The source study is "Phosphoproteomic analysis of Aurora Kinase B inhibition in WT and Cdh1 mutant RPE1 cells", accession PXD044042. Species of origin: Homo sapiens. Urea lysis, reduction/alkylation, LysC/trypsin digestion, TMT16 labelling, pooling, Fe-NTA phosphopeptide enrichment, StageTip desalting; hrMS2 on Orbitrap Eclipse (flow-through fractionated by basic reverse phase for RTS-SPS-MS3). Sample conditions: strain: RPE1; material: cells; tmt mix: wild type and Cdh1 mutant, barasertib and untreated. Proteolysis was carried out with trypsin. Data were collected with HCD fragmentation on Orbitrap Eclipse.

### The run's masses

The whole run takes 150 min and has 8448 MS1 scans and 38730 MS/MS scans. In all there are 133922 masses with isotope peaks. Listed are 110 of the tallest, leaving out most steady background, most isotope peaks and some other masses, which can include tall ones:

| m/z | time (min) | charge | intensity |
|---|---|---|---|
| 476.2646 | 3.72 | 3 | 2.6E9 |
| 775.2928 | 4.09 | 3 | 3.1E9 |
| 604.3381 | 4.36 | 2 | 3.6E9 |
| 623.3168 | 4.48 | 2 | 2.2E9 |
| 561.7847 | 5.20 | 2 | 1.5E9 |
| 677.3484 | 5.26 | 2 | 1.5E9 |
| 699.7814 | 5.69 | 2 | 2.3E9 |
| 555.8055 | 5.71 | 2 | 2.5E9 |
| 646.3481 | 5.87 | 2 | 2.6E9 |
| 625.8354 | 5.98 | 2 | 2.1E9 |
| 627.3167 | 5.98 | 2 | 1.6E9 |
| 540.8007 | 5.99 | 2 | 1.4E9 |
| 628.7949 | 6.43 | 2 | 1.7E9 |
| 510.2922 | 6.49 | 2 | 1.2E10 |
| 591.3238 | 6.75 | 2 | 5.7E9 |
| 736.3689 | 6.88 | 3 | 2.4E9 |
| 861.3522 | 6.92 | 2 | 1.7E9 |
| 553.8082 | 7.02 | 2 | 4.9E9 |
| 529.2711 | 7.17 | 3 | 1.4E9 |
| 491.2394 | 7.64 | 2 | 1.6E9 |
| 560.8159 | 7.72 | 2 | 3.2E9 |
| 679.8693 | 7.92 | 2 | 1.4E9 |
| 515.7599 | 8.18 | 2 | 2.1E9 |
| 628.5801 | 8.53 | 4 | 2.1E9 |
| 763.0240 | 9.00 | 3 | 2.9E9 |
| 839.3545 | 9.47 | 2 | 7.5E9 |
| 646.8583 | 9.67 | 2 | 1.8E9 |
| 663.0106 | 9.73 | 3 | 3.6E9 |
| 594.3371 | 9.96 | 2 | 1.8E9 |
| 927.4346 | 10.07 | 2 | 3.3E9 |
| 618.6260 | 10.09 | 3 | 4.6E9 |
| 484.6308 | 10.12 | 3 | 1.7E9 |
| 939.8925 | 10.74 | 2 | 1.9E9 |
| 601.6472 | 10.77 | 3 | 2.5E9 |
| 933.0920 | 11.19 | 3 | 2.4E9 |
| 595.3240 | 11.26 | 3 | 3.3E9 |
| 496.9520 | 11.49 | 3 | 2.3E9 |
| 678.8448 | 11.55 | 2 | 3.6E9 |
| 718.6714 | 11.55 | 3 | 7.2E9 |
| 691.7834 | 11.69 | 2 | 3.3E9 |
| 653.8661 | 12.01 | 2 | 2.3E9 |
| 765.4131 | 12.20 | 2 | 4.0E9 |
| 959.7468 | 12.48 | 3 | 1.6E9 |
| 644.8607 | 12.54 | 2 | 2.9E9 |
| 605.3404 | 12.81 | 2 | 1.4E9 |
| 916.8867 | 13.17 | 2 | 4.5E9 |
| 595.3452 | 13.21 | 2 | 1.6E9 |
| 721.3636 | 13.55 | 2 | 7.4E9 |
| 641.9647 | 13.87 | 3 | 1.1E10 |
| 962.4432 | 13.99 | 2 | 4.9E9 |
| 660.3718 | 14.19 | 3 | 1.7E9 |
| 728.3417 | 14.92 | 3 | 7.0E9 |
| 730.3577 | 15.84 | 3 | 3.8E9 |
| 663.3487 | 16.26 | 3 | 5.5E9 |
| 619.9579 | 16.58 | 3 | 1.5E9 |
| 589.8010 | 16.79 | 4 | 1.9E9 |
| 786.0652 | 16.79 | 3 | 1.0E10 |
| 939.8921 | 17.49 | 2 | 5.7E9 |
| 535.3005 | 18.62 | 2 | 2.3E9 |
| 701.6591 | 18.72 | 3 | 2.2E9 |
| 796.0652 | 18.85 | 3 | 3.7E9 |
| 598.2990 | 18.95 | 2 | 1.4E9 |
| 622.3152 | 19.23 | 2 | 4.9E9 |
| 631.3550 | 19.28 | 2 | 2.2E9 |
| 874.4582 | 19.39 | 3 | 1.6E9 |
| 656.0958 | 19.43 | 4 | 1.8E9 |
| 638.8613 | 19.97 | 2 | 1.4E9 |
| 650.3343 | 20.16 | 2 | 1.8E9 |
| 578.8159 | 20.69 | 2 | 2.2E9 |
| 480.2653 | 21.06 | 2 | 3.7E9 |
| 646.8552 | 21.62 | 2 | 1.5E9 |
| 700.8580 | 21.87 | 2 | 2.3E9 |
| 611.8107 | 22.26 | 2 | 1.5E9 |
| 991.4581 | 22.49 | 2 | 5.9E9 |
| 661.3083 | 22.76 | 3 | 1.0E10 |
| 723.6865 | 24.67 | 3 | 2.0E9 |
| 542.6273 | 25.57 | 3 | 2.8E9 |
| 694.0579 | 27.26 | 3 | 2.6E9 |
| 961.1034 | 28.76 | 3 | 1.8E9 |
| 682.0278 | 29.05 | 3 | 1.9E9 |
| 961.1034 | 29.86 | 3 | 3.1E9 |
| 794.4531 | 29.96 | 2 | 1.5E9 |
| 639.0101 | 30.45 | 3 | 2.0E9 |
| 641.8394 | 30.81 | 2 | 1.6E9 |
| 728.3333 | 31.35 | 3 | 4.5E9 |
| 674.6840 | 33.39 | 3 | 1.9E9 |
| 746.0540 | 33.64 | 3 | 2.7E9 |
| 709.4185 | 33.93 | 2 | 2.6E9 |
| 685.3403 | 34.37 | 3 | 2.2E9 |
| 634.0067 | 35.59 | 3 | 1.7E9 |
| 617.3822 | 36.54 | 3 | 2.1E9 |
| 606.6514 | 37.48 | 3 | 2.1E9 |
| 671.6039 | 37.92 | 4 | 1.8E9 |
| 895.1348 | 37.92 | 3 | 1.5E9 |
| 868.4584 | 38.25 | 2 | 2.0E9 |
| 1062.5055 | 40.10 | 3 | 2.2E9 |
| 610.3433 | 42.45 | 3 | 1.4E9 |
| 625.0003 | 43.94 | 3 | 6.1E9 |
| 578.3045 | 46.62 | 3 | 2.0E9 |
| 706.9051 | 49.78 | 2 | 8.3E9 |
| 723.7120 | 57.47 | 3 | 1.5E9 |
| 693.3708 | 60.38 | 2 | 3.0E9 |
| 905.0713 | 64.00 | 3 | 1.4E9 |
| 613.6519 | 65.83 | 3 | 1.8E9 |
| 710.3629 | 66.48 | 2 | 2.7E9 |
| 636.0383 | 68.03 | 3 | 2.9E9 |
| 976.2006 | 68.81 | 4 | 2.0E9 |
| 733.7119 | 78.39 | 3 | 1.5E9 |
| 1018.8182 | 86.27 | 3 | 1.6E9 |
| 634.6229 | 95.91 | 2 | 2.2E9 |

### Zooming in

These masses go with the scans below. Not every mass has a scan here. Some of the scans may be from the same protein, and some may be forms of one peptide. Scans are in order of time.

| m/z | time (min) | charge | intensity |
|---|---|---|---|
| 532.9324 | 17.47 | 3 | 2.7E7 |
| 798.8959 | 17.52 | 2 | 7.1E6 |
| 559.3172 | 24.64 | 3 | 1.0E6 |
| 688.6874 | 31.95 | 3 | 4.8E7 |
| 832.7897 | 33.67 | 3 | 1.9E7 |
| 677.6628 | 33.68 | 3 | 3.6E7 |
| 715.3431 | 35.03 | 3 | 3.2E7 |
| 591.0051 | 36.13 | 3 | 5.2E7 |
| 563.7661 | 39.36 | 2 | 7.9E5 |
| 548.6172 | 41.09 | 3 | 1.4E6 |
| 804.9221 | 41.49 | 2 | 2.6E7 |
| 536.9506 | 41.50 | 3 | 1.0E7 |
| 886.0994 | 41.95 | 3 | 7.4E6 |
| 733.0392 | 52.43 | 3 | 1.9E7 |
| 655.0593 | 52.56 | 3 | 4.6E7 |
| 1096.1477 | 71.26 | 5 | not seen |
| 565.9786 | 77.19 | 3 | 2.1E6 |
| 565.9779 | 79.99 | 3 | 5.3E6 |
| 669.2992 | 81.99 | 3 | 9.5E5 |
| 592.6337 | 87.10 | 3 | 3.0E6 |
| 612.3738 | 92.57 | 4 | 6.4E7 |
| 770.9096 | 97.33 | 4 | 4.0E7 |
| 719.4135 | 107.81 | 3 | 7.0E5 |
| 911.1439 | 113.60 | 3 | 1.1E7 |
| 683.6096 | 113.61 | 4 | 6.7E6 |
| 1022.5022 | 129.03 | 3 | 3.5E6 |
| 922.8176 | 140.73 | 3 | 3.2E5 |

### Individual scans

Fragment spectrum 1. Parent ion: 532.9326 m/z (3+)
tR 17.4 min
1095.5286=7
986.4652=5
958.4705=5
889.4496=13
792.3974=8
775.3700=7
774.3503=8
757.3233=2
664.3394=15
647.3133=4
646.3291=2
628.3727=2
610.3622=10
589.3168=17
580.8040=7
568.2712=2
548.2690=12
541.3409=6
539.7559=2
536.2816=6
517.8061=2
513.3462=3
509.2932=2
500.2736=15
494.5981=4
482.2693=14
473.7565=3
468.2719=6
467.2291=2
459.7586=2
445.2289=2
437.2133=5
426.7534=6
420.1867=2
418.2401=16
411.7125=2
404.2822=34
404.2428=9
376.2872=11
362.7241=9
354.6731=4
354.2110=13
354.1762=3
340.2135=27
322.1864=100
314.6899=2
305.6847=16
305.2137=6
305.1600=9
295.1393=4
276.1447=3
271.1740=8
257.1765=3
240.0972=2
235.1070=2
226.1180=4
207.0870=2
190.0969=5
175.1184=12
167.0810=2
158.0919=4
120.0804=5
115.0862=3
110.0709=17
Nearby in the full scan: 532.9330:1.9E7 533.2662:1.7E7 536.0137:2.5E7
Sequence: (tmtpro)-VHS(ph)PQQVDFR
Certainty: 99%
Protein: Myosin light chain kinase, smooth muscle (MYLK, Q15746)
Peak labels: 175.1184 -> y1 | 322.1864 -> y2 | 437.2133 -> y3 | 536.2816 -> y4 | 664.3394 -> y5 | 792.3974 -> y6 | 889.4496 -> y7 | 445.2289 -> y7^2+ | 404.2822 -> b1 | 541.3409 -> b2 | 271.1740 -> b2^2+ | 354.6731 -> b3^2+ | 467.2291 -> b5^2+ | 158.0919 -> y1-17 | 305.1600 -> y2-17 | 420.1867 -> y3-17 | 646.3291 -> y5-18 | 647.3133 -> y5-17 | 775.3700 -> y6-17 | 958.4705 -> y8-98 | 1095.5286 -> y9-98 | 548.2690 -> y9-98^2+ | 610.3622 -> b3-98 | 305.6847 -> b3-98^2+ | 354.2110 -> b4-98^2+ | 418.2401 -> b5-98^2+ | 482.2693 -> b6-98^2+ | 589.3168 -> b8-98^2+ | 376.2872 -> a1 | 513.3462 -> a2 | 500.2736 -> parent-98^3+ | 226.1180 -> int(PQ) | 354.1762 -> int(PQQ) | 568.2712 -> int(PQQVD) | 110.0709 -> immonium H | 120.0804 -> immonium F | 305.2137 -> whole tag

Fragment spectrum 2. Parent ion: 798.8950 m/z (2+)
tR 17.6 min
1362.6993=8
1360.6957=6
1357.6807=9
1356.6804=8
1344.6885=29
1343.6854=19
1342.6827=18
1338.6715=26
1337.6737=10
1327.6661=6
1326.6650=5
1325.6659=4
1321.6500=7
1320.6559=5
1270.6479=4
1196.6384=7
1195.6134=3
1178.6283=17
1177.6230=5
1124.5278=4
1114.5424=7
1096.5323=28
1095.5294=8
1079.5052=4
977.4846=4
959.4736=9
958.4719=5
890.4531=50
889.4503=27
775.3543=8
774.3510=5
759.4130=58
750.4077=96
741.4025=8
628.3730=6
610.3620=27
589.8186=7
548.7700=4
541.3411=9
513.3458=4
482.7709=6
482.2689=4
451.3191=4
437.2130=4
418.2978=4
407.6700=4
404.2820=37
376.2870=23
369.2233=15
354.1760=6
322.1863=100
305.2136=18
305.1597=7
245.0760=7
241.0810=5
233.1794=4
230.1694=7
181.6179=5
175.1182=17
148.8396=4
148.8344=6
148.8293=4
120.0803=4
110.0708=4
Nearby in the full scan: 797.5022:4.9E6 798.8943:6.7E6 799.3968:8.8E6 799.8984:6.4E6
The same neutral mass as scan 1, at another charge and at about the same time. Shared peaks include that scan's b1, b2, y1, y2, y3 and y7.
Sequence: (tmtpro)-VHS(ph)PQQVDFR
Certainty: 99%
Protein: Myosin light chain kinase, smooth muscle (MYLK, Q15746)
Peak labels: 175.1182 -> y1 | 322.1863 -> y2 | 437.2130 -> y3 | 889.4503 -> y7 | 404.2820 -> b1 | 541.3411 -> b2 | 305.1597 -> y2-17 | 958.4719 -> y8-98 | 1095.5294 -> y9-98 | 610.3620 -> b3-98 | 482.2689 -> b6-98^2+ | 1177.6230 -> b8-98 | 376.2870 -> a1 | 513.3458 -> a2 | 354.1760 -> int(PQQ) | 110.0708 -> immonium H | 120.0803 -> immonium F | 305.2136 -> whole tag

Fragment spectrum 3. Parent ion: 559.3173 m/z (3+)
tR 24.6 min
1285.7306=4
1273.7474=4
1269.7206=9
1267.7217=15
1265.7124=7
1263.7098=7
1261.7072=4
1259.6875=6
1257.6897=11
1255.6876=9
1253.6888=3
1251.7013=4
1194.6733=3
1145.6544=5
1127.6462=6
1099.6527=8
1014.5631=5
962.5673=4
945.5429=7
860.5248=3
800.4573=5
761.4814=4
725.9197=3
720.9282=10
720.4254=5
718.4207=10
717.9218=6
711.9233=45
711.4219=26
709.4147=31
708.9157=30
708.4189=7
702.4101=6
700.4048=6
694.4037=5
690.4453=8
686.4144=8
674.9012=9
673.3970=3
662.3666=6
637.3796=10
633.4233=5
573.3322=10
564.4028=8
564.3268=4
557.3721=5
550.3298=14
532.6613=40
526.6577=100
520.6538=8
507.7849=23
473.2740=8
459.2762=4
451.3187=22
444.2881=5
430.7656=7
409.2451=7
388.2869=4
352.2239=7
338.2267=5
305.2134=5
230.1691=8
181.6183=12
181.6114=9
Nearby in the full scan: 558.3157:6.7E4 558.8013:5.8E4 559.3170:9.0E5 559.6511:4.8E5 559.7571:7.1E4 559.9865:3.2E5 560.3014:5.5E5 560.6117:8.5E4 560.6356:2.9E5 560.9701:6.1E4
Sequence: (tmtpro)-RLENAGS(ph)LK(tmtpro)
Certainty: 99%
Protein: Myosin light chain kinase, smooth muscle (MYLK, Q15746)
Peak labels: 451.3187 -> y1 | 564.4028 -> y2 | 352.2239 -> b3^2+ | 409.2451 -> b4^2+ | 945.5429 -> b6 | 473.2740 -> b6^2+ | 633.4233 -> y3-98 | 690.4453 -> y4-98 | 761.4814 -> y5-98 | 557.3721 -> b2-17 | 686.4144 -> b3-17 | 800.4573 -> b4-17 | 1014.5631 -> b7-98 | 507.7849 -> b7-98^2+ | 1127.6462 -> b8-98 | 564.3268 -> b8-98^2+ | 526.6577 -> parent-98^3+ | 305.2134 -> whole tag

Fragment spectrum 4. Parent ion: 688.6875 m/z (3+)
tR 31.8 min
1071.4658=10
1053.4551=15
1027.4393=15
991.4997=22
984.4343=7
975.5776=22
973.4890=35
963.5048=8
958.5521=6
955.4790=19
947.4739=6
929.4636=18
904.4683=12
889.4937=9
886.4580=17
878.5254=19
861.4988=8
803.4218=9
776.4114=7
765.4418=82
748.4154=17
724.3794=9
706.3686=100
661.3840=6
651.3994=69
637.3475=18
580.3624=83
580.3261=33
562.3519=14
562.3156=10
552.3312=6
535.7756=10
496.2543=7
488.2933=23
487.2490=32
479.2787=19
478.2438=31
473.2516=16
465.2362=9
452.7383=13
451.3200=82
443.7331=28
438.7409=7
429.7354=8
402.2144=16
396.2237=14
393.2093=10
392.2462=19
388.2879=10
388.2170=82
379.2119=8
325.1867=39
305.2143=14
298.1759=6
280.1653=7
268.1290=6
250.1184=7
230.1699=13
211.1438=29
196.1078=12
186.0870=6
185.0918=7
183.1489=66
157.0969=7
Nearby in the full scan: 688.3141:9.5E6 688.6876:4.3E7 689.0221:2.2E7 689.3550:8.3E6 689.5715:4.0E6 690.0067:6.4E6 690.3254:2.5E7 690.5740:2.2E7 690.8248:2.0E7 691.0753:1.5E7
Sequence: (tmtpro)-SSTGS(ph)PTSPLNAEK(tmtpro)
Certainty: 98%
Protein: Myosin light chain kinase, smooth muscle (MYLK, Q15746)
Peak labels: 451.3200 -> y1 | 580.3624 -> y2 | 651.3994 -> y3 | 765.4418 -> y4 | 878.5254 -> y5 | 975.5776 -> y6 | 488.2933 -> y6^2+ | 392.2462 -> b1 | 479.2787 -> b2 | 580.3261 -> b3 | 637.3475 -> b4 | 562.3519 -> y2-18 | 748.4154 -> y4-17 | 861.4988 -> y5-17 | 958.5521 -> y6-17 | 562.3156 -> b3-18 | 706.3686 -> b5-98 | 803.4218 -> b6-98 | 904.4683 -> b7-98 | 984.4343 -> b7-18 | 991.4997 -> b8-98 | 1071.4658 -> b8-18 | 552.3312 -> a3 | 157.0969 -> int(SP-28) | 183.1489 -> int(PL-28) | 185.0918 -> int(SP) | 186.0870 -> int(NA) | 211.1438 -> int(PL) | 280.1653 -> int(SPL-18) | 298.1759 -> int(SPL) | 325.1867 -> int(PLN) | 396.2237 -> int(PLNA) | 305.2143 -> whole tag

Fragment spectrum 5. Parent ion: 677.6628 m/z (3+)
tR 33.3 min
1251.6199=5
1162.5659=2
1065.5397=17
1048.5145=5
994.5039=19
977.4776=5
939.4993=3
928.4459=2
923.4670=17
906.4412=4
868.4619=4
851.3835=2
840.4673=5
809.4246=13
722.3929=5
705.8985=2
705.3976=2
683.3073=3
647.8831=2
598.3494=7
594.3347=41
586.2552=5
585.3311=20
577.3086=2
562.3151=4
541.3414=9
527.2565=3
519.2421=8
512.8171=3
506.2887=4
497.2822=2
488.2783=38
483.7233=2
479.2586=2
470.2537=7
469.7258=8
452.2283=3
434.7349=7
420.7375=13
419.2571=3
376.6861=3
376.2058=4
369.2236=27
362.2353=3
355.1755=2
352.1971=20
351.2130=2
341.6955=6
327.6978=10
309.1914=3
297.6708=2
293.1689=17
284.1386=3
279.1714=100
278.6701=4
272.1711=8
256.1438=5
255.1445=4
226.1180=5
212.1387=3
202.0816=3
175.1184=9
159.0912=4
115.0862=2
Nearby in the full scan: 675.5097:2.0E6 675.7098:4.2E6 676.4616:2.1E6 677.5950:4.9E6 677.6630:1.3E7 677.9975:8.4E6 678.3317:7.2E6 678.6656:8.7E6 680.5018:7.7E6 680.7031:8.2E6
Sequence: (tmtpro)-GGS(ph)PPWAANSQPQPPR
Certainty: 99%
Protein: Myosin light chain kinase, smooth muscle (MYLK, Q15746)
Peak labels: 175.1184 -> y1 | 272.1711 -> y2 | 369.2236 -> y3 | 497.2822 -> y4 | 594.3347 -> y5 | 297.6708 -> y5^2+ | 722.3929 -> y6 | 809.4246 -> y7 | 923.4670 -> y8 | 994.5039 -> y9 | 1065.5397 -> y10 | 1251.6199 -> y11 | 362.2353 -> b1 | 419.2571 -> b2 | 586.2552 -> b3 | 683.3073 -> b4 | 255.1445 -> y2-17 | 351.2130 -> y3-18 | 352.1971 -> y3-17 | 577.3086 -> y5-17 | 906.4412 -> y8-17 | 977.4776 -> y9-17 | 1048.5145 -> y10-17 | 488.2783 -> b3-98 | 585.3311 -> b4-98 | 868.4619 -> b6-98 | 939.4993 -> b7-98 | 202.0816 -> int(NS) | 226.1180 -> int(QP) | 256.1438 -> int(PW-28) | 284.1386 -> int(PW) | 355.1755 -> int(PWA) | 452.2283 -> int(PPWA) | 159.0912 -> immonium W

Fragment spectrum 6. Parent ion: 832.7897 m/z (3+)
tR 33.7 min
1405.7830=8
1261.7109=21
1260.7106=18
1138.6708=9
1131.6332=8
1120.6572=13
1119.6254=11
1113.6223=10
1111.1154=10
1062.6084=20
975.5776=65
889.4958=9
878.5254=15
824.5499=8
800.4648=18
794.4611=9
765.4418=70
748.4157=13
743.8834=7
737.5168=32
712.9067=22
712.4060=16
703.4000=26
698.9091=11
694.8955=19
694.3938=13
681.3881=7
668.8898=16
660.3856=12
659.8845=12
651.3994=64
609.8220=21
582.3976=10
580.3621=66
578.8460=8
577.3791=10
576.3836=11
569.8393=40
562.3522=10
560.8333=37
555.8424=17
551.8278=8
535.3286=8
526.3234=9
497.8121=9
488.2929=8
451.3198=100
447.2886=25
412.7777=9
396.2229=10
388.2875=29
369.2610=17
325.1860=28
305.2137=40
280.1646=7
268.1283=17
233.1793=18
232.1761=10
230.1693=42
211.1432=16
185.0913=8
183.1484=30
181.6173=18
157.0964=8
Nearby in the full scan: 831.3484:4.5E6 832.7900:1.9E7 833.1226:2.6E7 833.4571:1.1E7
Relative to scan 4, this peptide measures about 432.31 Da heavier. The peaks in common include scan 4's y1, y2, y3, y4, y5, y6 and y6^2+. Moved by the same mass: that scan's b1 to 824.5499 (b2 here).
Sequence: (tmtpro)-K(tmtpro)SS(ph)TGSPTSPLNAEK(tmtpro)
Certainty: 95%
Protein: Myosin light chain kinase, smooth muscle (MYLK, Q15746)
Peak labels: 451.3198 -> y1 | 580.3621 -> y2 | 651.3994 -> y3 | 765.4418 -> y4 | 878.5254 -> y5 | 975.5776 -> y6 | 488.2929 -> y6^2+ | 1062.6084 -> y7 | 1260.7106 -> y9 | 737.5168 -> b1 | 369.2610 -> b1^2+ | 824.5499 -> b2 | 412.7777 -> b2^2+ | 562.3522 -> y2-18 | 748.4157 -> y4-17 | 447.2886 -> b3-98^2+ | 497.8121 -> b4-98^2+ | 526.3234 -> b5-98^2+ | 1138.6708 -> b6-98 | 569.8393 -> b6-98^2+ | 609.8220 -> b6-18^2+ | 668.8898 -> b8-98^2+ | 712.4060 -> b9-98^2+ | 157.0964 -> int(SP-28) | 183.1484 -> int(PL-28) | 185.0913 -> int(SP) | 211.1432 -> int(PL) | 325.1860 -> int(PLN) | 396.2229 -> int(PLNA) | 305.2137 -> whole tag | 712.9067 -> b9-98^2+ 13C | 1261.7109 -> y9 13C

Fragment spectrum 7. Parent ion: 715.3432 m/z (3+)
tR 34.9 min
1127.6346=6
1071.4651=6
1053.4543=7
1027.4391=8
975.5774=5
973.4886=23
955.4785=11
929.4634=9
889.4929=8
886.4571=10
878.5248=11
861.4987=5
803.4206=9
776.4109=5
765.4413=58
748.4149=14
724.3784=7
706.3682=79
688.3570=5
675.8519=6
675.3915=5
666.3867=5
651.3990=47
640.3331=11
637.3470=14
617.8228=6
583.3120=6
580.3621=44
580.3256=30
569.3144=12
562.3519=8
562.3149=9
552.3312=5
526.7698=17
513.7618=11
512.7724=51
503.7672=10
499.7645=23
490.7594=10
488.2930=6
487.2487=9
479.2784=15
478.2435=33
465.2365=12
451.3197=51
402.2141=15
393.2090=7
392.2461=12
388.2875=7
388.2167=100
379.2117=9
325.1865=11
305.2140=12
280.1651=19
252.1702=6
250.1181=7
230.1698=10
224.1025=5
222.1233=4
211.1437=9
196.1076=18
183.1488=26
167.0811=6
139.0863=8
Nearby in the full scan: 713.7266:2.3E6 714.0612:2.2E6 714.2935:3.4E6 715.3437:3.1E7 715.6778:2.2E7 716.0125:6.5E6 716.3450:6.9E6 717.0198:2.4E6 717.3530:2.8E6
Relative to scan 4, this peptide measures about 79.97 Da heavier. The peaks in common include scan 4's b4, y1, y2, y3, y4, y5, y6 and y6^2+.
Sequence: (tmtpro)-SSTGS(ph)PTS(ph)PLNAEK(tmtpro)
Certainty: 80%
Next best: (tmtpro)-SSTGS(ph)PT(ph)SPLNAEK(tmtpro) 10%
Too few site-determining ions to place the modification firmly.
Protein: Myosin light chain kinase, smooth muscle (MYLK, Q15746)
Peak labels under the best match: 451.3197 -> y1 | 580.3621 -> y2 | 651.3990 -> y3 | 765.4413 -> y4 | 878.5248 -> y5 | 975.5774 -> y6 | 488.2930 -> y6^2+ | 392.2461 -> b1 | 479.2784 -> b2 | 580.3256 -> b3 | 637.3470 -> b4 | 562.3519 -> y2-18 | 748.4149 -> y4-17 | 861.4987 -> y5-17 | 562.3149 -> b3-18 | 706.3682 -> b5-98 | 803.4206 -> b6-98 | 1071.4651 -> b8-98 | 552.3312 -> a3 | 183.1488 -> int(PL-28) | 211.1437 -> int(PL) | 325.1865 -> int(PLN) | 305.2140 -> whole tag

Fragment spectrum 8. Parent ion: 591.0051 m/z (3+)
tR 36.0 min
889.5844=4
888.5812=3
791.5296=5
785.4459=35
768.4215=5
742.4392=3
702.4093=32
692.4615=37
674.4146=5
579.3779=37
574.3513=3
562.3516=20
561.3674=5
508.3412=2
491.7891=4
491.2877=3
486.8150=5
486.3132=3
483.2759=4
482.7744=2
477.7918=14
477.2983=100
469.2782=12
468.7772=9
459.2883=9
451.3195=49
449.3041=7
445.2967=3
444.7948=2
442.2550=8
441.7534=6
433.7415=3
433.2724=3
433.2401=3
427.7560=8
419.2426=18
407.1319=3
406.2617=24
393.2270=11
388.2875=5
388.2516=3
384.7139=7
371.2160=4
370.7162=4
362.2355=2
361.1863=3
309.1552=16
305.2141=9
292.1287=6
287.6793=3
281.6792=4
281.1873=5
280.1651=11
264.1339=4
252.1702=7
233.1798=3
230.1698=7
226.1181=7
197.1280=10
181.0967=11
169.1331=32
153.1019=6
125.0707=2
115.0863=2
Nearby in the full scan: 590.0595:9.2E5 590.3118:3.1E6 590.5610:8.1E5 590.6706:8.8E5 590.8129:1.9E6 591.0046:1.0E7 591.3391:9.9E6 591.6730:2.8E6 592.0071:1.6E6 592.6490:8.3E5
Sequence: (tmtpro)-TAPQT(ph)PVLQK(tmtpro)
Certainty: 99%
Protein: Myosin light chain kinase, smooth muscle (MYLK, Q15746)
Peak labels: 451.3195 -> y1 | 579.3779 -> y2 | 692.4615 -> y3 | 791.5296 -> y4 | 888.5812 -> y5 | 444.7948 -> y5^2+ | 406.2617 -> b1 | 477.2983 -> b2 | 574.3513 -> b3 | 702.4093 -> b4 | 561.3674 -> y2-18 | 562.3516 -> y2-17 | 281.6792 -> y2-17^2+ | 486.3132 -> y6-98^2+ | 459.2883 -> b2-18 | 785.4459 -> b5-98 | 449.3041 -> a2 | 674.4146 -> a4 | 169.1331 -> int(PV-28) | 197.1280 -> int(PV) | 226.1181 -> int(PQ) | 407.1319 -> int(PQT(ph)) | 305.2141 -> whole tag | 889.5844 -> y5 13C

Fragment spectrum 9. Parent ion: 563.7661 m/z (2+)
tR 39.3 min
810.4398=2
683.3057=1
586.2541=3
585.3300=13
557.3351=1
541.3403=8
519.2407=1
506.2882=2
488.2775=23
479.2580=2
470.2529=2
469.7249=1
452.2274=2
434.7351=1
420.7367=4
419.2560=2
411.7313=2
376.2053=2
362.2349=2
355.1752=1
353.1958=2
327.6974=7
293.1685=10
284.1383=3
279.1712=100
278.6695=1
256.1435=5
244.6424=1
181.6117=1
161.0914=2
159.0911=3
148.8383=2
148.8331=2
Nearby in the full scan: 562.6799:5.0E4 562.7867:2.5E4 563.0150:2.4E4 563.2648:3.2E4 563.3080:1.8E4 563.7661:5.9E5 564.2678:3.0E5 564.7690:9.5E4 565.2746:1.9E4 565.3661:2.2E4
Relative to scan 5, this peptide measures about 904.45 Da lighter. Recurring here: that scan's b1, b2, b3 and b4. Moved by the same mass: scan 5's y10 to 161.0914 (y2 here).
Sequence: (tmtpro)-GGS(ph)PPWAA
Certainty: 99%
Protein: Myosin light chain kinase, smooth muscle (MYLK, Q15746)
Peak labels: 161.0914 -> y2 | 362.2349 -> b1 | 419.2560 -> b2 | 586.2541 -> b3 | 683.3057 -> b4 | 488.2775 -> b3-98 | 585.3300 -> b4-98 | 355.1752 -> int(PWA) | 452.2274 -> int(PPWA) | 159.0911 -> immonium W

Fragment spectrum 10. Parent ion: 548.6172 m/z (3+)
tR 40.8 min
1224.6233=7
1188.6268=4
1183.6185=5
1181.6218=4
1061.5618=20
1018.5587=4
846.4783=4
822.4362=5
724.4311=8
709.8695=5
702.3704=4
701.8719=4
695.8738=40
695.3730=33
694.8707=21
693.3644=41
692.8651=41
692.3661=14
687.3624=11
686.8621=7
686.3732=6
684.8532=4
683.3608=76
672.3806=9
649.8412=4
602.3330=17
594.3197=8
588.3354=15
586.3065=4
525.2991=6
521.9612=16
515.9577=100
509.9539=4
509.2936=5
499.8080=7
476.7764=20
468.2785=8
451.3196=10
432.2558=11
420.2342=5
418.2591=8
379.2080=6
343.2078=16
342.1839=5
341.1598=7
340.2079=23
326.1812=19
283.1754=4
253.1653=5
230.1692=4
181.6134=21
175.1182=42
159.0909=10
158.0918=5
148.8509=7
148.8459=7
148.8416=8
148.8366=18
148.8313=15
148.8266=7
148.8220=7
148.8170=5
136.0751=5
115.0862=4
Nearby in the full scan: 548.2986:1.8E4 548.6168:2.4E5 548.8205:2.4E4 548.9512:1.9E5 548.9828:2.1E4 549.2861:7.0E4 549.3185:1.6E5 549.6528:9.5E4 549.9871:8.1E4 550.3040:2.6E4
Sequence: (tmtpro)-YGS(ph)LRPGWPAR
Certainty: 99%
Protein: Myosin light chain kinase, smooth muscle (MYLK, Q15746)
Peak labels: 175.1182 -> y1 | 343.2078 -> y3 | 586.3065 -> y5 | 683.3608 -> y6 | 342.1839 -> y6^2+ | 420.2342 -> y7^2+ | 476.7764 -> y8^2+ | 468.2785 -> b1 | 525.2991 -> b2 | 158.0918 -> y1-17 | 326.1812 -> y3-17 | 822.4362 -> y7-17 | 594.3197 -> b3-98 | 432.2558 -> b5-98^2+ | 509.2936 -> b7-98^2+ | 602.3330 -> b8-98^2+ | 686.3732 -> b10-98^2+ | 515.9577 -> parent-98^3+ | 341.1598 -> int(PGW) | 136.0751 -> immonium Y | 159.0909 -> immonium W

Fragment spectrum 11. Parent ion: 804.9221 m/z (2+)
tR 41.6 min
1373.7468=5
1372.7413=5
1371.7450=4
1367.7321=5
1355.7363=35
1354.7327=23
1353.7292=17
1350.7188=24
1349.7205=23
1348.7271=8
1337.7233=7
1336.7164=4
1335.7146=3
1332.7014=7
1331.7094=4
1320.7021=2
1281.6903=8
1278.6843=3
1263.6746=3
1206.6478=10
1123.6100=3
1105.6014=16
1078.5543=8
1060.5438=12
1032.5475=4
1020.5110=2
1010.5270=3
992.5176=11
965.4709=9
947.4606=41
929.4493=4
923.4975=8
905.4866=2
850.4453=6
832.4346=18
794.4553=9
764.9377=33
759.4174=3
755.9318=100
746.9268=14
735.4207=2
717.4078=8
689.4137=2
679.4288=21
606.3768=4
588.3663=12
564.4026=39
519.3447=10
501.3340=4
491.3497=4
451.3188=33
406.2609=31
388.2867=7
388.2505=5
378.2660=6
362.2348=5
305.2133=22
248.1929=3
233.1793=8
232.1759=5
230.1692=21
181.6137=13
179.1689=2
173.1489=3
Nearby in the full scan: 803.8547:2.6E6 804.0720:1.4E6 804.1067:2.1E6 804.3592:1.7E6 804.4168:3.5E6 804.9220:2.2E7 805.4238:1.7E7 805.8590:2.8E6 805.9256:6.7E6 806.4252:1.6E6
Sequence: (tmtpro)-TLS(ph)EDDLK(tmtpro)
Certainty: 99%
Protein: Myosin light chain kinase, smooth muscle (MYLK, Q15746)
Peak labels: 451.3188 -> y1 | 564.4026 -> y2 | 679.4288 -> y3 | 794.4553 -> y4 | 923.4975 -> y5 | 406.2609 -> b1 | 519.3447 -> b2 | 905.4866 -> y5-18 | 992.5176 -> y6-98 | 1105.6014 -> y7-98 | 501.3340 -> b2-18 | 588.3663 -> b3-98 | 717.4078 -> b4-98 | 832.4346 -> b5-98 | 947.4606 -> b6-98 | 1060.5438 -> b7-98 | 378.2660 -> a1 | 491.3497 -> a2 | 755.9318 -> parent-98^2+ | 305.2133 -> whole tag

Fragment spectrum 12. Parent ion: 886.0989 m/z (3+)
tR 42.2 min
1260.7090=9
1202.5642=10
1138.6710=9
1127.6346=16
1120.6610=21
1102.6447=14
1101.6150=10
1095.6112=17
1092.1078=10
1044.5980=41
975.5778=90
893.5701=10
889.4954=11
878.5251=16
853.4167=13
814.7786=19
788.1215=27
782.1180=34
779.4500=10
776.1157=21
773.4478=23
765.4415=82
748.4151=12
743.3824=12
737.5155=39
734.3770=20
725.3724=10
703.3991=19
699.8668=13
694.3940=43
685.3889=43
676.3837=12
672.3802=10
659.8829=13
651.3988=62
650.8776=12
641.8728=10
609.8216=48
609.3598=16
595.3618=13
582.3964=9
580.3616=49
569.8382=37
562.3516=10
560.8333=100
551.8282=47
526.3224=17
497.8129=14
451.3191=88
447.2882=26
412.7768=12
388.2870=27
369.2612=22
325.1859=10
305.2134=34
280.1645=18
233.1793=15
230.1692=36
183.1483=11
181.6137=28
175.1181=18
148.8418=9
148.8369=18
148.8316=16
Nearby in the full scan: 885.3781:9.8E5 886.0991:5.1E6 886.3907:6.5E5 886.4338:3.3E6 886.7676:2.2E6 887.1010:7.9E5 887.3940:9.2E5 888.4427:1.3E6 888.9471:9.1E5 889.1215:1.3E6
Compared with scan 6, this peptide measures about 159.93 Da heavier. Shared peaks include that scan's b1^2+, b2^2+, y1, y2, y3, y4, y5 and y6.
Sequence: (tmtpro)-K(tmtpro)SS(ph)TGS(ph)PTS(ph)PLNAEK(tmtpro)
Certainty: 55%
Next best: (tmtpro)-K(tmtpro)SS(ph)TGSPT(ph)S(ph)PLNAEK(tmtpro) 35%
Too few site-determining ions to place the modification firmly.
Protein: Myosin light chain kinase, smooth muscle (MYLK, Q15746)
Peak labels under the best match: 451.3191 -> y1 | 580.3616 -> y2 | 651.3988 -> y3 | 765.4415 -> y4 | 878.5251 -> y5 | 975.5778 -> y6 | 737.5155 -> b1 | 369.2612 -> b1^2+ | 412.7768 -> b2^2+ | 562.3516 -> y2-18 | 748.4151 -> y4-17 | 1044.5980 -> y7-98 | 893.5701 -> b3-98 | 447.2882 -> b3-98^2+ | 497.8129 -> b4-98^2+ | 526.3224 -> b5-98^2+ | 609.8216 -> b6-98^2+ | 325.1859 -> int(PLN) | 305.2134 -> whole tag

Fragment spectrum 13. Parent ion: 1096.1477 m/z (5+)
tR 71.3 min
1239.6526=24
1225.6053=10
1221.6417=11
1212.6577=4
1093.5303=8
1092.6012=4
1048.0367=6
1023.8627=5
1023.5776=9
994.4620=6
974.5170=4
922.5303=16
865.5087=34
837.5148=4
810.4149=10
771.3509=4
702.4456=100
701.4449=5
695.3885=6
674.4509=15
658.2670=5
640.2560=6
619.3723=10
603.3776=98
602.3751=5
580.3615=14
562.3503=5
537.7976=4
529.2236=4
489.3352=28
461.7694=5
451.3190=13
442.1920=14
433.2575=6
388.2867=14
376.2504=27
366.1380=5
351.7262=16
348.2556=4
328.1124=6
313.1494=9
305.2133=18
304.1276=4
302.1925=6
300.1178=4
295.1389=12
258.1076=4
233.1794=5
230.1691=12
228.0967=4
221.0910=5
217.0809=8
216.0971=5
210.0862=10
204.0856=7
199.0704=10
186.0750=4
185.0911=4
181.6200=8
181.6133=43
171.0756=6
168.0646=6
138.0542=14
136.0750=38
Sequence: (tmtpro)-AINVYGTSEPSQESELTTVGEK(tmtpro)PEEPK(tmtpro)DEVEVS(ph)DDDEK(tmtpro)
Certainty: 90%
Protein: Myosin light chain kinase, smooth muscle (MYLK, Q15746)
Peak labels: 451.3190 -> y1 | 580.3615 -> y2 | 695.3885 -> y3 | 810.4149 -> y4 | 376.2504 -> b1 | 489.3352 -> b2 | 603.3776 -> b3 | 702.4456 -> b4 | 865.5087 -> b5 | 922.5303 -> b6 | 1023.5776 -> b7 | 1239.6526 -> b9 | 562.3503 -> y2-18 | 994.4620 -> y6-98 | 1093.5303 -> y7-98 | 1048.0367 -> y13-98^2+ | 1225.6053 -> y16-98^2+ | 1092.6012 -> b8-18 | 1221.6417 -> b9-18 | 348.2556 -> a1 | 674.4509 -> a4 | 837.5148 -> a5 | 185.0911 -> int(PS) | 199.0704 -> int(SE-18) | 216.0971 -> int(SQ) | 217.0809 -> int(SE) | 221.0910 -> int(YG) | 258.1076 -> int(QE) | 295.1389 -> int(PSQ-18) | 313.1494 -> int(PSQ) | 442.1920 -> int(EPSQ) | 529.2236 -> int(PSQES) | 619.3723 -> int(GEK(tmtpro)) | 658.2670 -> int(PSQESE) | 136.0750 -> immonium Y | 305.2133 -> whole tag

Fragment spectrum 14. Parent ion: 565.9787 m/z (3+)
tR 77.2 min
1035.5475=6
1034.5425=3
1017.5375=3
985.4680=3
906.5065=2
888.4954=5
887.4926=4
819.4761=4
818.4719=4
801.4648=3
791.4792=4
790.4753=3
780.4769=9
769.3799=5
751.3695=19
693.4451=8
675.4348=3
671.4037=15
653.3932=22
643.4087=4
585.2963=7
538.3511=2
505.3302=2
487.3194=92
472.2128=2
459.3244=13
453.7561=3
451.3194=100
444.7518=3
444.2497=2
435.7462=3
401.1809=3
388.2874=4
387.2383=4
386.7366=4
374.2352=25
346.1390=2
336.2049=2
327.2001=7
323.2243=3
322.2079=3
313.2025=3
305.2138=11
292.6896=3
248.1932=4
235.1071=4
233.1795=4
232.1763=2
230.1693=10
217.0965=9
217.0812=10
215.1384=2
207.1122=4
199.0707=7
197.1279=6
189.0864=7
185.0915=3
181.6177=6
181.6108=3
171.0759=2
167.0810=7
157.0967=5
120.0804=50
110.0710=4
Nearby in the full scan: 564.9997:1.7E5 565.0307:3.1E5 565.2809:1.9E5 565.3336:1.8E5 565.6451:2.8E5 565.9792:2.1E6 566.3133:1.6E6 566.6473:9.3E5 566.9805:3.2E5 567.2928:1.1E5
Sequence: (tmtpro)-S(ph)LPSFSEIK(tmtpro)
Certainty: 99%
Protein: Histamine H1 receptor (HRH1, P35367)
Peak labels: 451.3194 -> y1 | 693.4451 -> y3 | 780.4769 -> y4 | 472.2128 -> b1 | 585.2963 -> b2 | 769.3799 -> b4 | 675.4348 -> y3-18 | 487.3194 -> b2-98 | 671.4037 -> b4-98 | 751.3695 -> b4-18 | 818.4719 -> b5-98 | 985.4680 -> b6-18 | 1034.5425 -> b7-98 | 157.0967 -> int(PS-28) | 167.0810 -> int(PS-18) | 185.0915 -> int(PS) | 189.0864 -> int(SE-28) | 199.0707 -> int(SE-18) | 207.1122 -> int(SF-28) | 217.0812 -> int(SE) | 217.0965 -> int(SF-18) | 235.1071 -> int(SF) | 120.0804 -> immonium F | 305.2138 -> whole tag | 819.4761 -> b5-98 13C

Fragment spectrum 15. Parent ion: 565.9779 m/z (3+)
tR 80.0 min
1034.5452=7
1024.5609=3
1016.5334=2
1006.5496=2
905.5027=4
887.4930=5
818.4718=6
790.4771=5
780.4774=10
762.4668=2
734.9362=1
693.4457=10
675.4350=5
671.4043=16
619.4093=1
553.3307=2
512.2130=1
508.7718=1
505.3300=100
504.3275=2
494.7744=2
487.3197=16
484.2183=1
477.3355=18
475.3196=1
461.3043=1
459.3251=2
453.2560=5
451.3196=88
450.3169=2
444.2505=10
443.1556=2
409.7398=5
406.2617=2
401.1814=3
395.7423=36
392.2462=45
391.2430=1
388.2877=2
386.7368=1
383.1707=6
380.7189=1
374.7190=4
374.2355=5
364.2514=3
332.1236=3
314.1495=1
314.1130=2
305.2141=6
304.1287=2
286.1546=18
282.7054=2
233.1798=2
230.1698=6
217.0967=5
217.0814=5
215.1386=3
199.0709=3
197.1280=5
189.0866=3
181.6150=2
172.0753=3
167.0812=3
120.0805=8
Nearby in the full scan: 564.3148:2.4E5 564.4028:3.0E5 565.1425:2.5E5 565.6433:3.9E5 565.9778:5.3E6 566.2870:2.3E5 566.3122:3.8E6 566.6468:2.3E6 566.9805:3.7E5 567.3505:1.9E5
The same precursor as scan 14, but 3 min later. A modification may sit on another residue here, which would move the fragments between the two sites. The peaks in common include that scan's y1, y3 and y4.
Sequence: (tmtpro)-SLPS(ph)FSEIK(tmtpro)
Certainty: 99%
Protein: Histamine H1 receptor (HRH1, P35367)
Peak labels: 451.3196 -> y1 | 282.7054 -> y2^2+ | 693.4457 -> y3 | 780.4774 -> y4 | 392.2462 -> b1 | 505.3300 -> b2 | 675.4350 -> y3-18 | 762.4668 -> y4-18 | 487.3197 -> b2-18 | 671.4043 -> b4-98 | 818.4718 -> b5-98 | 905.5027 -> b6-98 | 1034.5452 -> b7-98 | 364.2514 -> a1 | 477.3355 -> a2 | 189.0866 -> int(SE-28) | 199.0709 -> int(SE-18) | 217.0814 -> int(SE) | 120.0805 -> immonium F | 305.2141 -> whole tag

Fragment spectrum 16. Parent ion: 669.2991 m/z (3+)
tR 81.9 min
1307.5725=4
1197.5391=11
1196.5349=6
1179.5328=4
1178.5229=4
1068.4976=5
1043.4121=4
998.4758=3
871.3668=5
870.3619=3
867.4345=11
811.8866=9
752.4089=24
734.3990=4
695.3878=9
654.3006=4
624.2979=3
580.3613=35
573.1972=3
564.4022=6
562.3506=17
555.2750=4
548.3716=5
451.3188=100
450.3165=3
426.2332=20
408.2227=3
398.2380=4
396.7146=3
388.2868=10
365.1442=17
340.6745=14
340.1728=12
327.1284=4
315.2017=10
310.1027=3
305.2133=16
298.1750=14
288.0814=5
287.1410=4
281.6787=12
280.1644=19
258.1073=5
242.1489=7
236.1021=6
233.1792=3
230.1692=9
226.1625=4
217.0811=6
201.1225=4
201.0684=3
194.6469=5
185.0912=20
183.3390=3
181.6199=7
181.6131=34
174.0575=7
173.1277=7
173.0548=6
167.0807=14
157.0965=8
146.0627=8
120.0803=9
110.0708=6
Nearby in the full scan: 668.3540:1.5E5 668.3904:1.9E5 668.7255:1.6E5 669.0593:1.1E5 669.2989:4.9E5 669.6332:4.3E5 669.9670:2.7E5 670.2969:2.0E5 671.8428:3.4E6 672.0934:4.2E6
Sequence: (ac)-MLPSLQES(ph)MDGDEK(tmtpro)
Certainty: 65%
Next best: (ac)-MLPS(ph)LQESMDGDEK(tmtpro) 30%
Too few site-determining ions to place the modification firmly.
Protein: Protein Njmu-R1 (C17orf75, Q9HAS0)
Peak labels under the best match: 451.3188 -> y1 | 226.1625 -> y1^2+ | 580.3613 -> y2 | 695.3878 -> y3 | 752.4089 -> y4 | 867.4345 -> y5 | 998.4758 -> y6 | 174.0575 -> b1 | 287.1410 -> b2 | 562.3506 -> y2-18 | 281.6787 -> y2-18^2+ | 734.3990 -> y4-18 | 1196.5349 -> y8-98 | 146.0627 -> a1 | 280.1644 -> int(LPS-18) | 288.0814 -> int(DGD) | 298.1750 -> int(LPS) | 426.2332 -> int(PSLQ) | 555.2750 -> int(PSLQE) | 305.2133 -> whole tag

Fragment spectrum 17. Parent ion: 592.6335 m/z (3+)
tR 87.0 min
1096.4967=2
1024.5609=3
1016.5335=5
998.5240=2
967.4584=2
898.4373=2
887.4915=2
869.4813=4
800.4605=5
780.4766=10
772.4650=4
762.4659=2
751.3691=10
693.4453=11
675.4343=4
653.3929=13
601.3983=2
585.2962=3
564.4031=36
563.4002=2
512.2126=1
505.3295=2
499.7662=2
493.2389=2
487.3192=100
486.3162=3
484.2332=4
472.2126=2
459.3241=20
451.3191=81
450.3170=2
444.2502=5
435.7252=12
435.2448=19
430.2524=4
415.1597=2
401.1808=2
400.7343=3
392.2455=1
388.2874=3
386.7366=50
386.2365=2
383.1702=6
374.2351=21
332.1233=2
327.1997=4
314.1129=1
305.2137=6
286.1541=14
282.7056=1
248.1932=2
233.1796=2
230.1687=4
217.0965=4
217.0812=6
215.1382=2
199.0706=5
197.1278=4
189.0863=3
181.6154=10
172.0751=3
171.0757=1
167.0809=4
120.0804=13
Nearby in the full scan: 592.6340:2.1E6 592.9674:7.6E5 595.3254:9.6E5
Compared with scan 14, the neutral mass is about 79.96 Da heavier. The peaks in common include that scan's b1, b2, y1, y3 and y4.
Sequence: (tmtpro)-S(ph)LPS(ph)FSEIK(tmtpro)
Certainty: 99%
Protein: Histamine H1 receptor (HRH1, P35367)
Peak labels: 451.3191 -> y1 | 564.4031 -> y2 | 282.7056 -> y2^2+ | 693.4453 -> y3 | 780.4766 -> y4 | 472.2126 -> b1 | 585.2962 -> b2 | 675.4343 -> y3-18 | 762.4659 -> y4-18 | 487.3192 -> b2-98 | 751.3691 -> b4-98 | 898.4373 -> b5-98 | 189.0863 -> int(SE-28) | 199.0706 -> int(SE-18) | 217.0812 -> int(SE) | 120.0804 -> immonium F | 305.2137 -> whole tag

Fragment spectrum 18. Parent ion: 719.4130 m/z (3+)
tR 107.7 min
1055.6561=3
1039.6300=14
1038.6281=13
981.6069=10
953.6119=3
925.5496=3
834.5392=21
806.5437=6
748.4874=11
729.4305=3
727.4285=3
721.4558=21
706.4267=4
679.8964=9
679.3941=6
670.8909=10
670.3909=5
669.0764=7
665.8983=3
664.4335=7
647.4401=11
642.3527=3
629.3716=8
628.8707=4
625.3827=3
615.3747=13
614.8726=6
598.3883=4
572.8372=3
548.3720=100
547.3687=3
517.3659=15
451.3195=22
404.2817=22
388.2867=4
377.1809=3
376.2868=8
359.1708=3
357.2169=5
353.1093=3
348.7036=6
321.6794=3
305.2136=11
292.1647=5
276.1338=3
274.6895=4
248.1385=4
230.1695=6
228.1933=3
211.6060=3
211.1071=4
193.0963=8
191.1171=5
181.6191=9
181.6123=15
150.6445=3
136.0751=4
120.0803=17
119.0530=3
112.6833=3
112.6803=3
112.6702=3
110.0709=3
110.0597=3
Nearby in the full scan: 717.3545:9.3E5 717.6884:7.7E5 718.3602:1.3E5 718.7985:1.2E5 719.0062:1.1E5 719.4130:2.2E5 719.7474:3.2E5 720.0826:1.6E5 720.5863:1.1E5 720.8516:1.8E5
Sequence: no reliable match

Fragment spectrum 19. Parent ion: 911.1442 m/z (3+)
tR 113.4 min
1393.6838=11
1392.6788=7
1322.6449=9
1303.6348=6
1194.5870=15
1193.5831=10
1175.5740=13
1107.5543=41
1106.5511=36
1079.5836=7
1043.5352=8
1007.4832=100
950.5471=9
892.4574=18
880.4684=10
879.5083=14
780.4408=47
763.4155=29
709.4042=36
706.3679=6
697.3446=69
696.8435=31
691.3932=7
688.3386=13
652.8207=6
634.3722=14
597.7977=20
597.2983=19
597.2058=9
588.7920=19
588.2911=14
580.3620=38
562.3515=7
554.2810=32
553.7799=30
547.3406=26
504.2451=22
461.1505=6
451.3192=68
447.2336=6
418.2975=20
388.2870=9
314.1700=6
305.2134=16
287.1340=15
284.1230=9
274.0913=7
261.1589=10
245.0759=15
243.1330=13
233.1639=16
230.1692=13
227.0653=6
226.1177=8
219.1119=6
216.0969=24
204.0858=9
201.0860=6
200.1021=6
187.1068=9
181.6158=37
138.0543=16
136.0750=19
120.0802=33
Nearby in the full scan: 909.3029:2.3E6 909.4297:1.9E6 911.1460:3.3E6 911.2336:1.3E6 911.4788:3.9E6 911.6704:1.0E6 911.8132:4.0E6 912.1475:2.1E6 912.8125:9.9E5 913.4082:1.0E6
Sequence: (tmtpro)-LESEEDVSQAFLEAVAEEK(tmtpro)
Certainty: 99%
Protein: Myosin light chain kinase, smooth muscle (MYLK, Q15746)
Peak labels: 451.3192 -> y1 | 580.3620 -> y2 | 709.4042 -> y3 | 780.4408 -> y4 | 879.5083 -> y5 | 950.5471 -> y6 | 1079.5836 -> y7 | 418.2975 -> b1 | 547.3406 -> b2 | 634.3722 -> b3 | 763.4155 -> b4 | 892.4574 -> b5 | 1007.4832 -> b6 | 1106.5511 -> b7 | 1193.5831 -> b8 | 1392.6788 -> b10 | 562.3515 -> y2-18 | 691.3932 -> y3-18 | 1175.5740 -> b8-18 | 1303.6348 -> b9-18 | 187.1068 -> int(VS) | 200.1021 -> int(QA) | 201.0860 -> int(EA) | 216.0969 -> int(SQ) | 219.1119 -> int(AF) | 227.0653 -> int(ED-18) | 233.1639 -> int(FL-28) | 243.1330 -> int(LE) | 245.0759 -> int(ED) | 261.1589 -> int(FL) | 287.1340 -> int(SQA) | 314.1700 -> int(LEA) | 461.1505 -> int(SEED) | 120.0802 -> immonium F | 305.2134 -> whole tag | 1107.5543 -> b7 13C | 1194.5870 -> b8 13C | 1393.6838 -> b10 13C

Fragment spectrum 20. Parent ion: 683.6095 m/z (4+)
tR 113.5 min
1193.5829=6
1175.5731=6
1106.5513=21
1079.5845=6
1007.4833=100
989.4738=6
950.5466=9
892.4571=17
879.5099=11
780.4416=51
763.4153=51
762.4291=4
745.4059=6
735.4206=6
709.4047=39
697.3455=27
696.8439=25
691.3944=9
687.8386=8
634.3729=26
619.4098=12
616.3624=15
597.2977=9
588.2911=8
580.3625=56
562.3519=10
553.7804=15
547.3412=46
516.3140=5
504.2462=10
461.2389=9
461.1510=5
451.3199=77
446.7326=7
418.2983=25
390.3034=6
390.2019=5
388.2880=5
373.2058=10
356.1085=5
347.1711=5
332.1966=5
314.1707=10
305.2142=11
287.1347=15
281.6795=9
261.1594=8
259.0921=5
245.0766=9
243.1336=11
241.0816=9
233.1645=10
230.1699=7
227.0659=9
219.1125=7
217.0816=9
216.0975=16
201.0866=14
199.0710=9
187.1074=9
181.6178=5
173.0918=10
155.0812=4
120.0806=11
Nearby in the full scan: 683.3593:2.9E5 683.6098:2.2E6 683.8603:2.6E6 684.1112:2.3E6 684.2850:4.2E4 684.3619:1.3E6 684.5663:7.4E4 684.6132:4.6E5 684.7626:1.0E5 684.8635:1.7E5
The same neutral mass as scan 19, in a different charge state and at about the same time. Recurring here: scan 19's b8, y1, y2, y3, y4, y5, y6 and y7.
Sequence: (tmtpro)-LESEEDVSQAFLEAVAEEK(tmtpro)
Certainty: 99%
Protein: Myosin light chain kinase, smooth muscle (MYLK, Q15746)
Peak labels: 451.3199 -> y1 | 580.3625 -> y2 | 709.4047 -> y3 | 780.4416 -> y4 | 879.5099 -> y5 | 950.5466 -> y6 | 1079.5845 -> y7 | 418.2983 -> b1 | 547.3412 -> b2 | 634.3729 -> b3 | 763.4153 -> b4 | 892.4571 -> b5 | 1007.4833 -> b6 | 1106.5513 -> b7 | 1193.5829 -> b8 | 562.3519 -> y2-18 | 281.6795 -> y2-18^2+ | 691.3944 -> y3-18 | 762.4291 -> y4-18 | 616.3624 -> b3-18 | 745.4059 -> b4-18 | 989.4738 -> b6-18 | 1175.5731 -> b8-18 | 390.3034 -> a1 | 735.4206 -> a4 | 173.0918 -> int(EA-28) | 187.1074 -> int(VS) | 199.0710 -> int(ES-18) | 201.0866 -> int(EA) | 216.0975 -> int(SQ) | 217.0816 -> int(ES) | 219.1125 -> int(AF) | 227.0659 -> int(ED-18) | 233.1645 -> int(FL-28) | 241.0816 -> int(EE-18) | 243.1336 -> int(LE) | 245.0766 -> int(ED) | 259.0921 -> int(EE) | 261.1594 -> int(FL) | 287.1347 -> int(SQA) | 314.1707 -> int(LEA) | 332.1966 -> int(AFL) | 347.1711 -> int(QAF) | 390.2019 -> int(FLE) | 461.1510 -> int(SEED) | 461.2389 -> int(AFLE) | 120.0806 -> immonium F | 305.2142 -> whole tag

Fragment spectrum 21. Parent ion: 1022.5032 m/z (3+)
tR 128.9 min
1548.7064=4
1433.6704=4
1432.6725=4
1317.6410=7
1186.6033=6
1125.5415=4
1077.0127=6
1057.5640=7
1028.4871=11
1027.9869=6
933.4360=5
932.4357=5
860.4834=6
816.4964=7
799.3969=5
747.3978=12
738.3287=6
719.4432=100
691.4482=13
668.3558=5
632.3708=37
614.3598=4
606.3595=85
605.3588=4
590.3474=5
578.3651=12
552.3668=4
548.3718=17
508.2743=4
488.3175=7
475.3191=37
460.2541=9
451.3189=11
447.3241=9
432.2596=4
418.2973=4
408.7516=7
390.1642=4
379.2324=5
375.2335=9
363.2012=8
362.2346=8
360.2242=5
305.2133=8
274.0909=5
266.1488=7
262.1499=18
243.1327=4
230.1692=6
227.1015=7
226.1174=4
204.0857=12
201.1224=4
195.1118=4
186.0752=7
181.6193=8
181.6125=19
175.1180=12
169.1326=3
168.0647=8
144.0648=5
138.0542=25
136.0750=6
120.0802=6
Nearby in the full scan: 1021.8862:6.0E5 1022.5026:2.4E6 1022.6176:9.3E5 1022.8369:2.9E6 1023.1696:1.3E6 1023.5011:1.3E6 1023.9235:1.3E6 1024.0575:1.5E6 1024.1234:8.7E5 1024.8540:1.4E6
Sequence: (tmtpro)-GLMLPPPPALEDDMES(ph)QLDGSLISR
Certainty: 99%
Protein: Isoform Alpha of Nectin-2 (NECTIN2, Q92692-2)
Peak labels: 175.1180 -> y1 | 262.1499 -> y2 | 375.2335 -> y3 | 488.3175 -> y4 | 632.3708 -> y6 | 747.3978 -> y7 | 860.4834 -> y8 | 362.2346 -> b1 | 475.3191 -> b2 | 606.3595 -> b3 | 719.4432 -> b4 | 816.4964 -> b5 | 614.3598 -> y6-18 | 1057.5640 -> y10-98 | 1186.6033 -> y11-98 | 1317.6410 -> y12-98 | 1432.6725 -> y13-98 | 1027.9869 -> y19-98^2+ | 447.3241 -> a2 | 578.3651 -> a3 | 691.4482 -> a4 | 195.1118 -> int(PP) | 201.1224 -> int(SL) | 243.1327 -> int(LE) | 266.1488 -> int(PPA) | 363.2012 -> int(PPPA) | 379.2324 -> int(PPAL) | 460.2541 -> int(PPPPA) | 508.2743 -> int(PPALE) | 305.2133 -> whole tag | 1028.4871 -> y19-98^2+ 13C | 1433.6704 -> y13-98 13C

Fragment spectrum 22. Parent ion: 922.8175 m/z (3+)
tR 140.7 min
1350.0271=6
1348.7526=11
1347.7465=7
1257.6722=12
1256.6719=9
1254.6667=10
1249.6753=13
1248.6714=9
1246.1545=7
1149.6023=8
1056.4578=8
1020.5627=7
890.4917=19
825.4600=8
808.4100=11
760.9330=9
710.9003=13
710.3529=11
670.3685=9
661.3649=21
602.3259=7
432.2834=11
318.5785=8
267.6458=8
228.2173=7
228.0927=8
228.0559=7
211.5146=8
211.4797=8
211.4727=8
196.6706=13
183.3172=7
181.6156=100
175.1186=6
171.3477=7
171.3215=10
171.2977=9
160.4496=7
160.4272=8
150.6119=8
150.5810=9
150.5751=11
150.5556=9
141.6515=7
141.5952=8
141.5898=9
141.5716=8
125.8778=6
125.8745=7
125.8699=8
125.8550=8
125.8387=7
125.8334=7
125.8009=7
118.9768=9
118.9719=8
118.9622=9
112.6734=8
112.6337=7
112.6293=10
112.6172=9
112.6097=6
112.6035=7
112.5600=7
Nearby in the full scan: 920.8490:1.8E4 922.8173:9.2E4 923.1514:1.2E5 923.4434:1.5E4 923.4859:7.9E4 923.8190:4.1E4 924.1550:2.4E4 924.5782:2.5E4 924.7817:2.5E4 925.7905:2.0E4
Sequence: (tmtpro)-K(tmtpro)GS(ph)VDEDVVELVQFLNMR
Certainty: 90%
Protein: tRNA wybutosine-synthesizing protein 3 homolog (TYW3, Q6IPR3)
Peak labels: 175.1186 -> y1 | 808.4100 -> y6 | 1020.5627 -> y8 | 1149.6023 -> y9 | 1248.6714 -> y10 | 1347.7465 -> y11 | 710.3529 -> b7^2+ | 432.2834 -> b3-98^2+ | 661.3649 -> b7-98^2+ | 710.9003 -> b8-98^2+ | 1249.6753 -> y10 13C

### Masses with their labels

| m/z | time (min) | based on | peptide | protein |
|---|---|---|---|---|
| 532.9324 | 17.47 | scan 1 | (tmtpro)-VHS(ph)PQQVDFR | MYLK |
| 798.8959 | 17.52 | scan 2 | (tmtpro)-VHS(ph)PQQVDFR | MYLK |
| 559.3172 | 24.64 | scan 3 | (tmtpro)-RLENAGS(ph)LK(tmtpro) | MYLK |
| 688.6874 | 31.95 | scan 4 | (tmtpro)-SSTGS(ph)PTSPLNAEK(tmtpro) | MYLK |
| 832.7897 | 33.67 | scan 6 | (tmtpro)-K(tmtpro)SS(ph)TGSPTSPLNAEK(tmtpro) | MYLK |
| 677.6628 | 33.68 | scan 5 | (tmtpro)-GGS(ph)PPWAANSQPQPPR | MYLK |
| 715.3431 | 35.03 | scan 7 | (tmtpro)-SSTGS(ph)PTS(ph)PLNAEK(tmtpro) (site uncertain) | MYLK |
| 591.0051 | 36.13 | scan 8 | (tmtpro)-TAPQT(ph)PVLQK(tmtpro) | MYLK |
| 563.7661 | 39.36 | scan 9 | (tmtpro)-GGS(ph)PPWAA | MYLK |
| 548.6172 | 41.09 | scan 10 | (tmtpro)-YGS(ph)LRPGWPAR | MYLK |
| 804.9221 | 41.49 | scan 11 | (tmtpro)-TLS(ph)EDDLK(tmtpro) | MYLK |
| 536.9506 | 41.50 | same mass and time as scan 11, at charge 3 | (tmtpro)-TLS(ph)EDDLK(tmtpro) | MYLK |
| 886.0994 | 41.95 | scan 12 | (tmtpro)-K(tmtpro)SS(ph)TGS(ph)PTS(ph)PLNAEK(tmtpro) (site uncertain) | MYLK |
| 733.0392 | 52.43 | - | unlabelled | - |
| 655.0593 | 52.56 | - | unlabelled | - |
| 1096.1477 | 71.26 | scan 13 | (tmtpro)-AINVYGTSEPSQESELTTVGEK(tmtpro)PEEPK(tmtpro)DEVEVS(ph)DDDEK(tmtpro) | MYLK |
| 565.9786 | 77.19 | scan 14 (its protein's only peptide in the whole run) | (tmtpro)-S(ph)LPSFSEIK(tmtpro) | HRH1 (rests on one peptide) |
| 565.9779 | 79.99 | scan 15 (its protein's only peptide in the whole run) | (tmtpro)-SLPS(ph)FSEIK(tmtpro) | HRH1 (rests on one peptide) |
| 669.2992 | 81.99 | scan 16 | (ac)-MLPSLQES(ph)MDGDEK(tmtpro) (site uncertain) | C17orf75 |
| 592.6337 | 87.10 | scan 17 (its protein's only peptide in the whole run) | (tmtpro)-S(ph)LPS(ph)FSEIK(tmtpro) | HRH1 (rests on one peptide) |
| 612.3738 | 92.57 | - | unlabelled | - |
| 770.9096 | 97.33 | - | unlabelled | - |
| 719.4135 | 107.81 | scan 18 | unlabelled | - |
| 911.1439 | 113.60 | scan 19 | (tmtpro)-LESEEDVSQAFLEAVAEEK(tmtpro) | MYLK |
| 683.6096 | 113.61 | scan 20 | (tmtpro)-LESEEDVSQAFLEAVAEEK(tmtpro) | MYLK |
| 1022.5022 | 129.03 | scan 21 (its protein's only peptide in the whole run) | (tmtpro)-GLMLPPPPALEDDMES(ph)QLDGSLISR | NECTIN2 (rests on one peptide) |
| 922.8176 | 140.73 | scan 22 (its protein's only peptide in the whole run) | (tmtpro)-K(tmtpro)GS(ph)VDEDVVELVQFLNMR | TYW3 (rests on one peptide) |

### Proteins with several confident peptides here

- Scans 1, 2, 3, 4, 5, 6, 7, 8, 9, 10, 11, 12, 13, 19 and 20: 11 peptides of Myosin light chain kinase, smooth muscle (MYLK, Q15746). These scans cover residues 303-318, 331-340, 846-856, 909-916, 945-954, 1406-1443, 1611-1619 and 1771-1804 of its 1914 residues.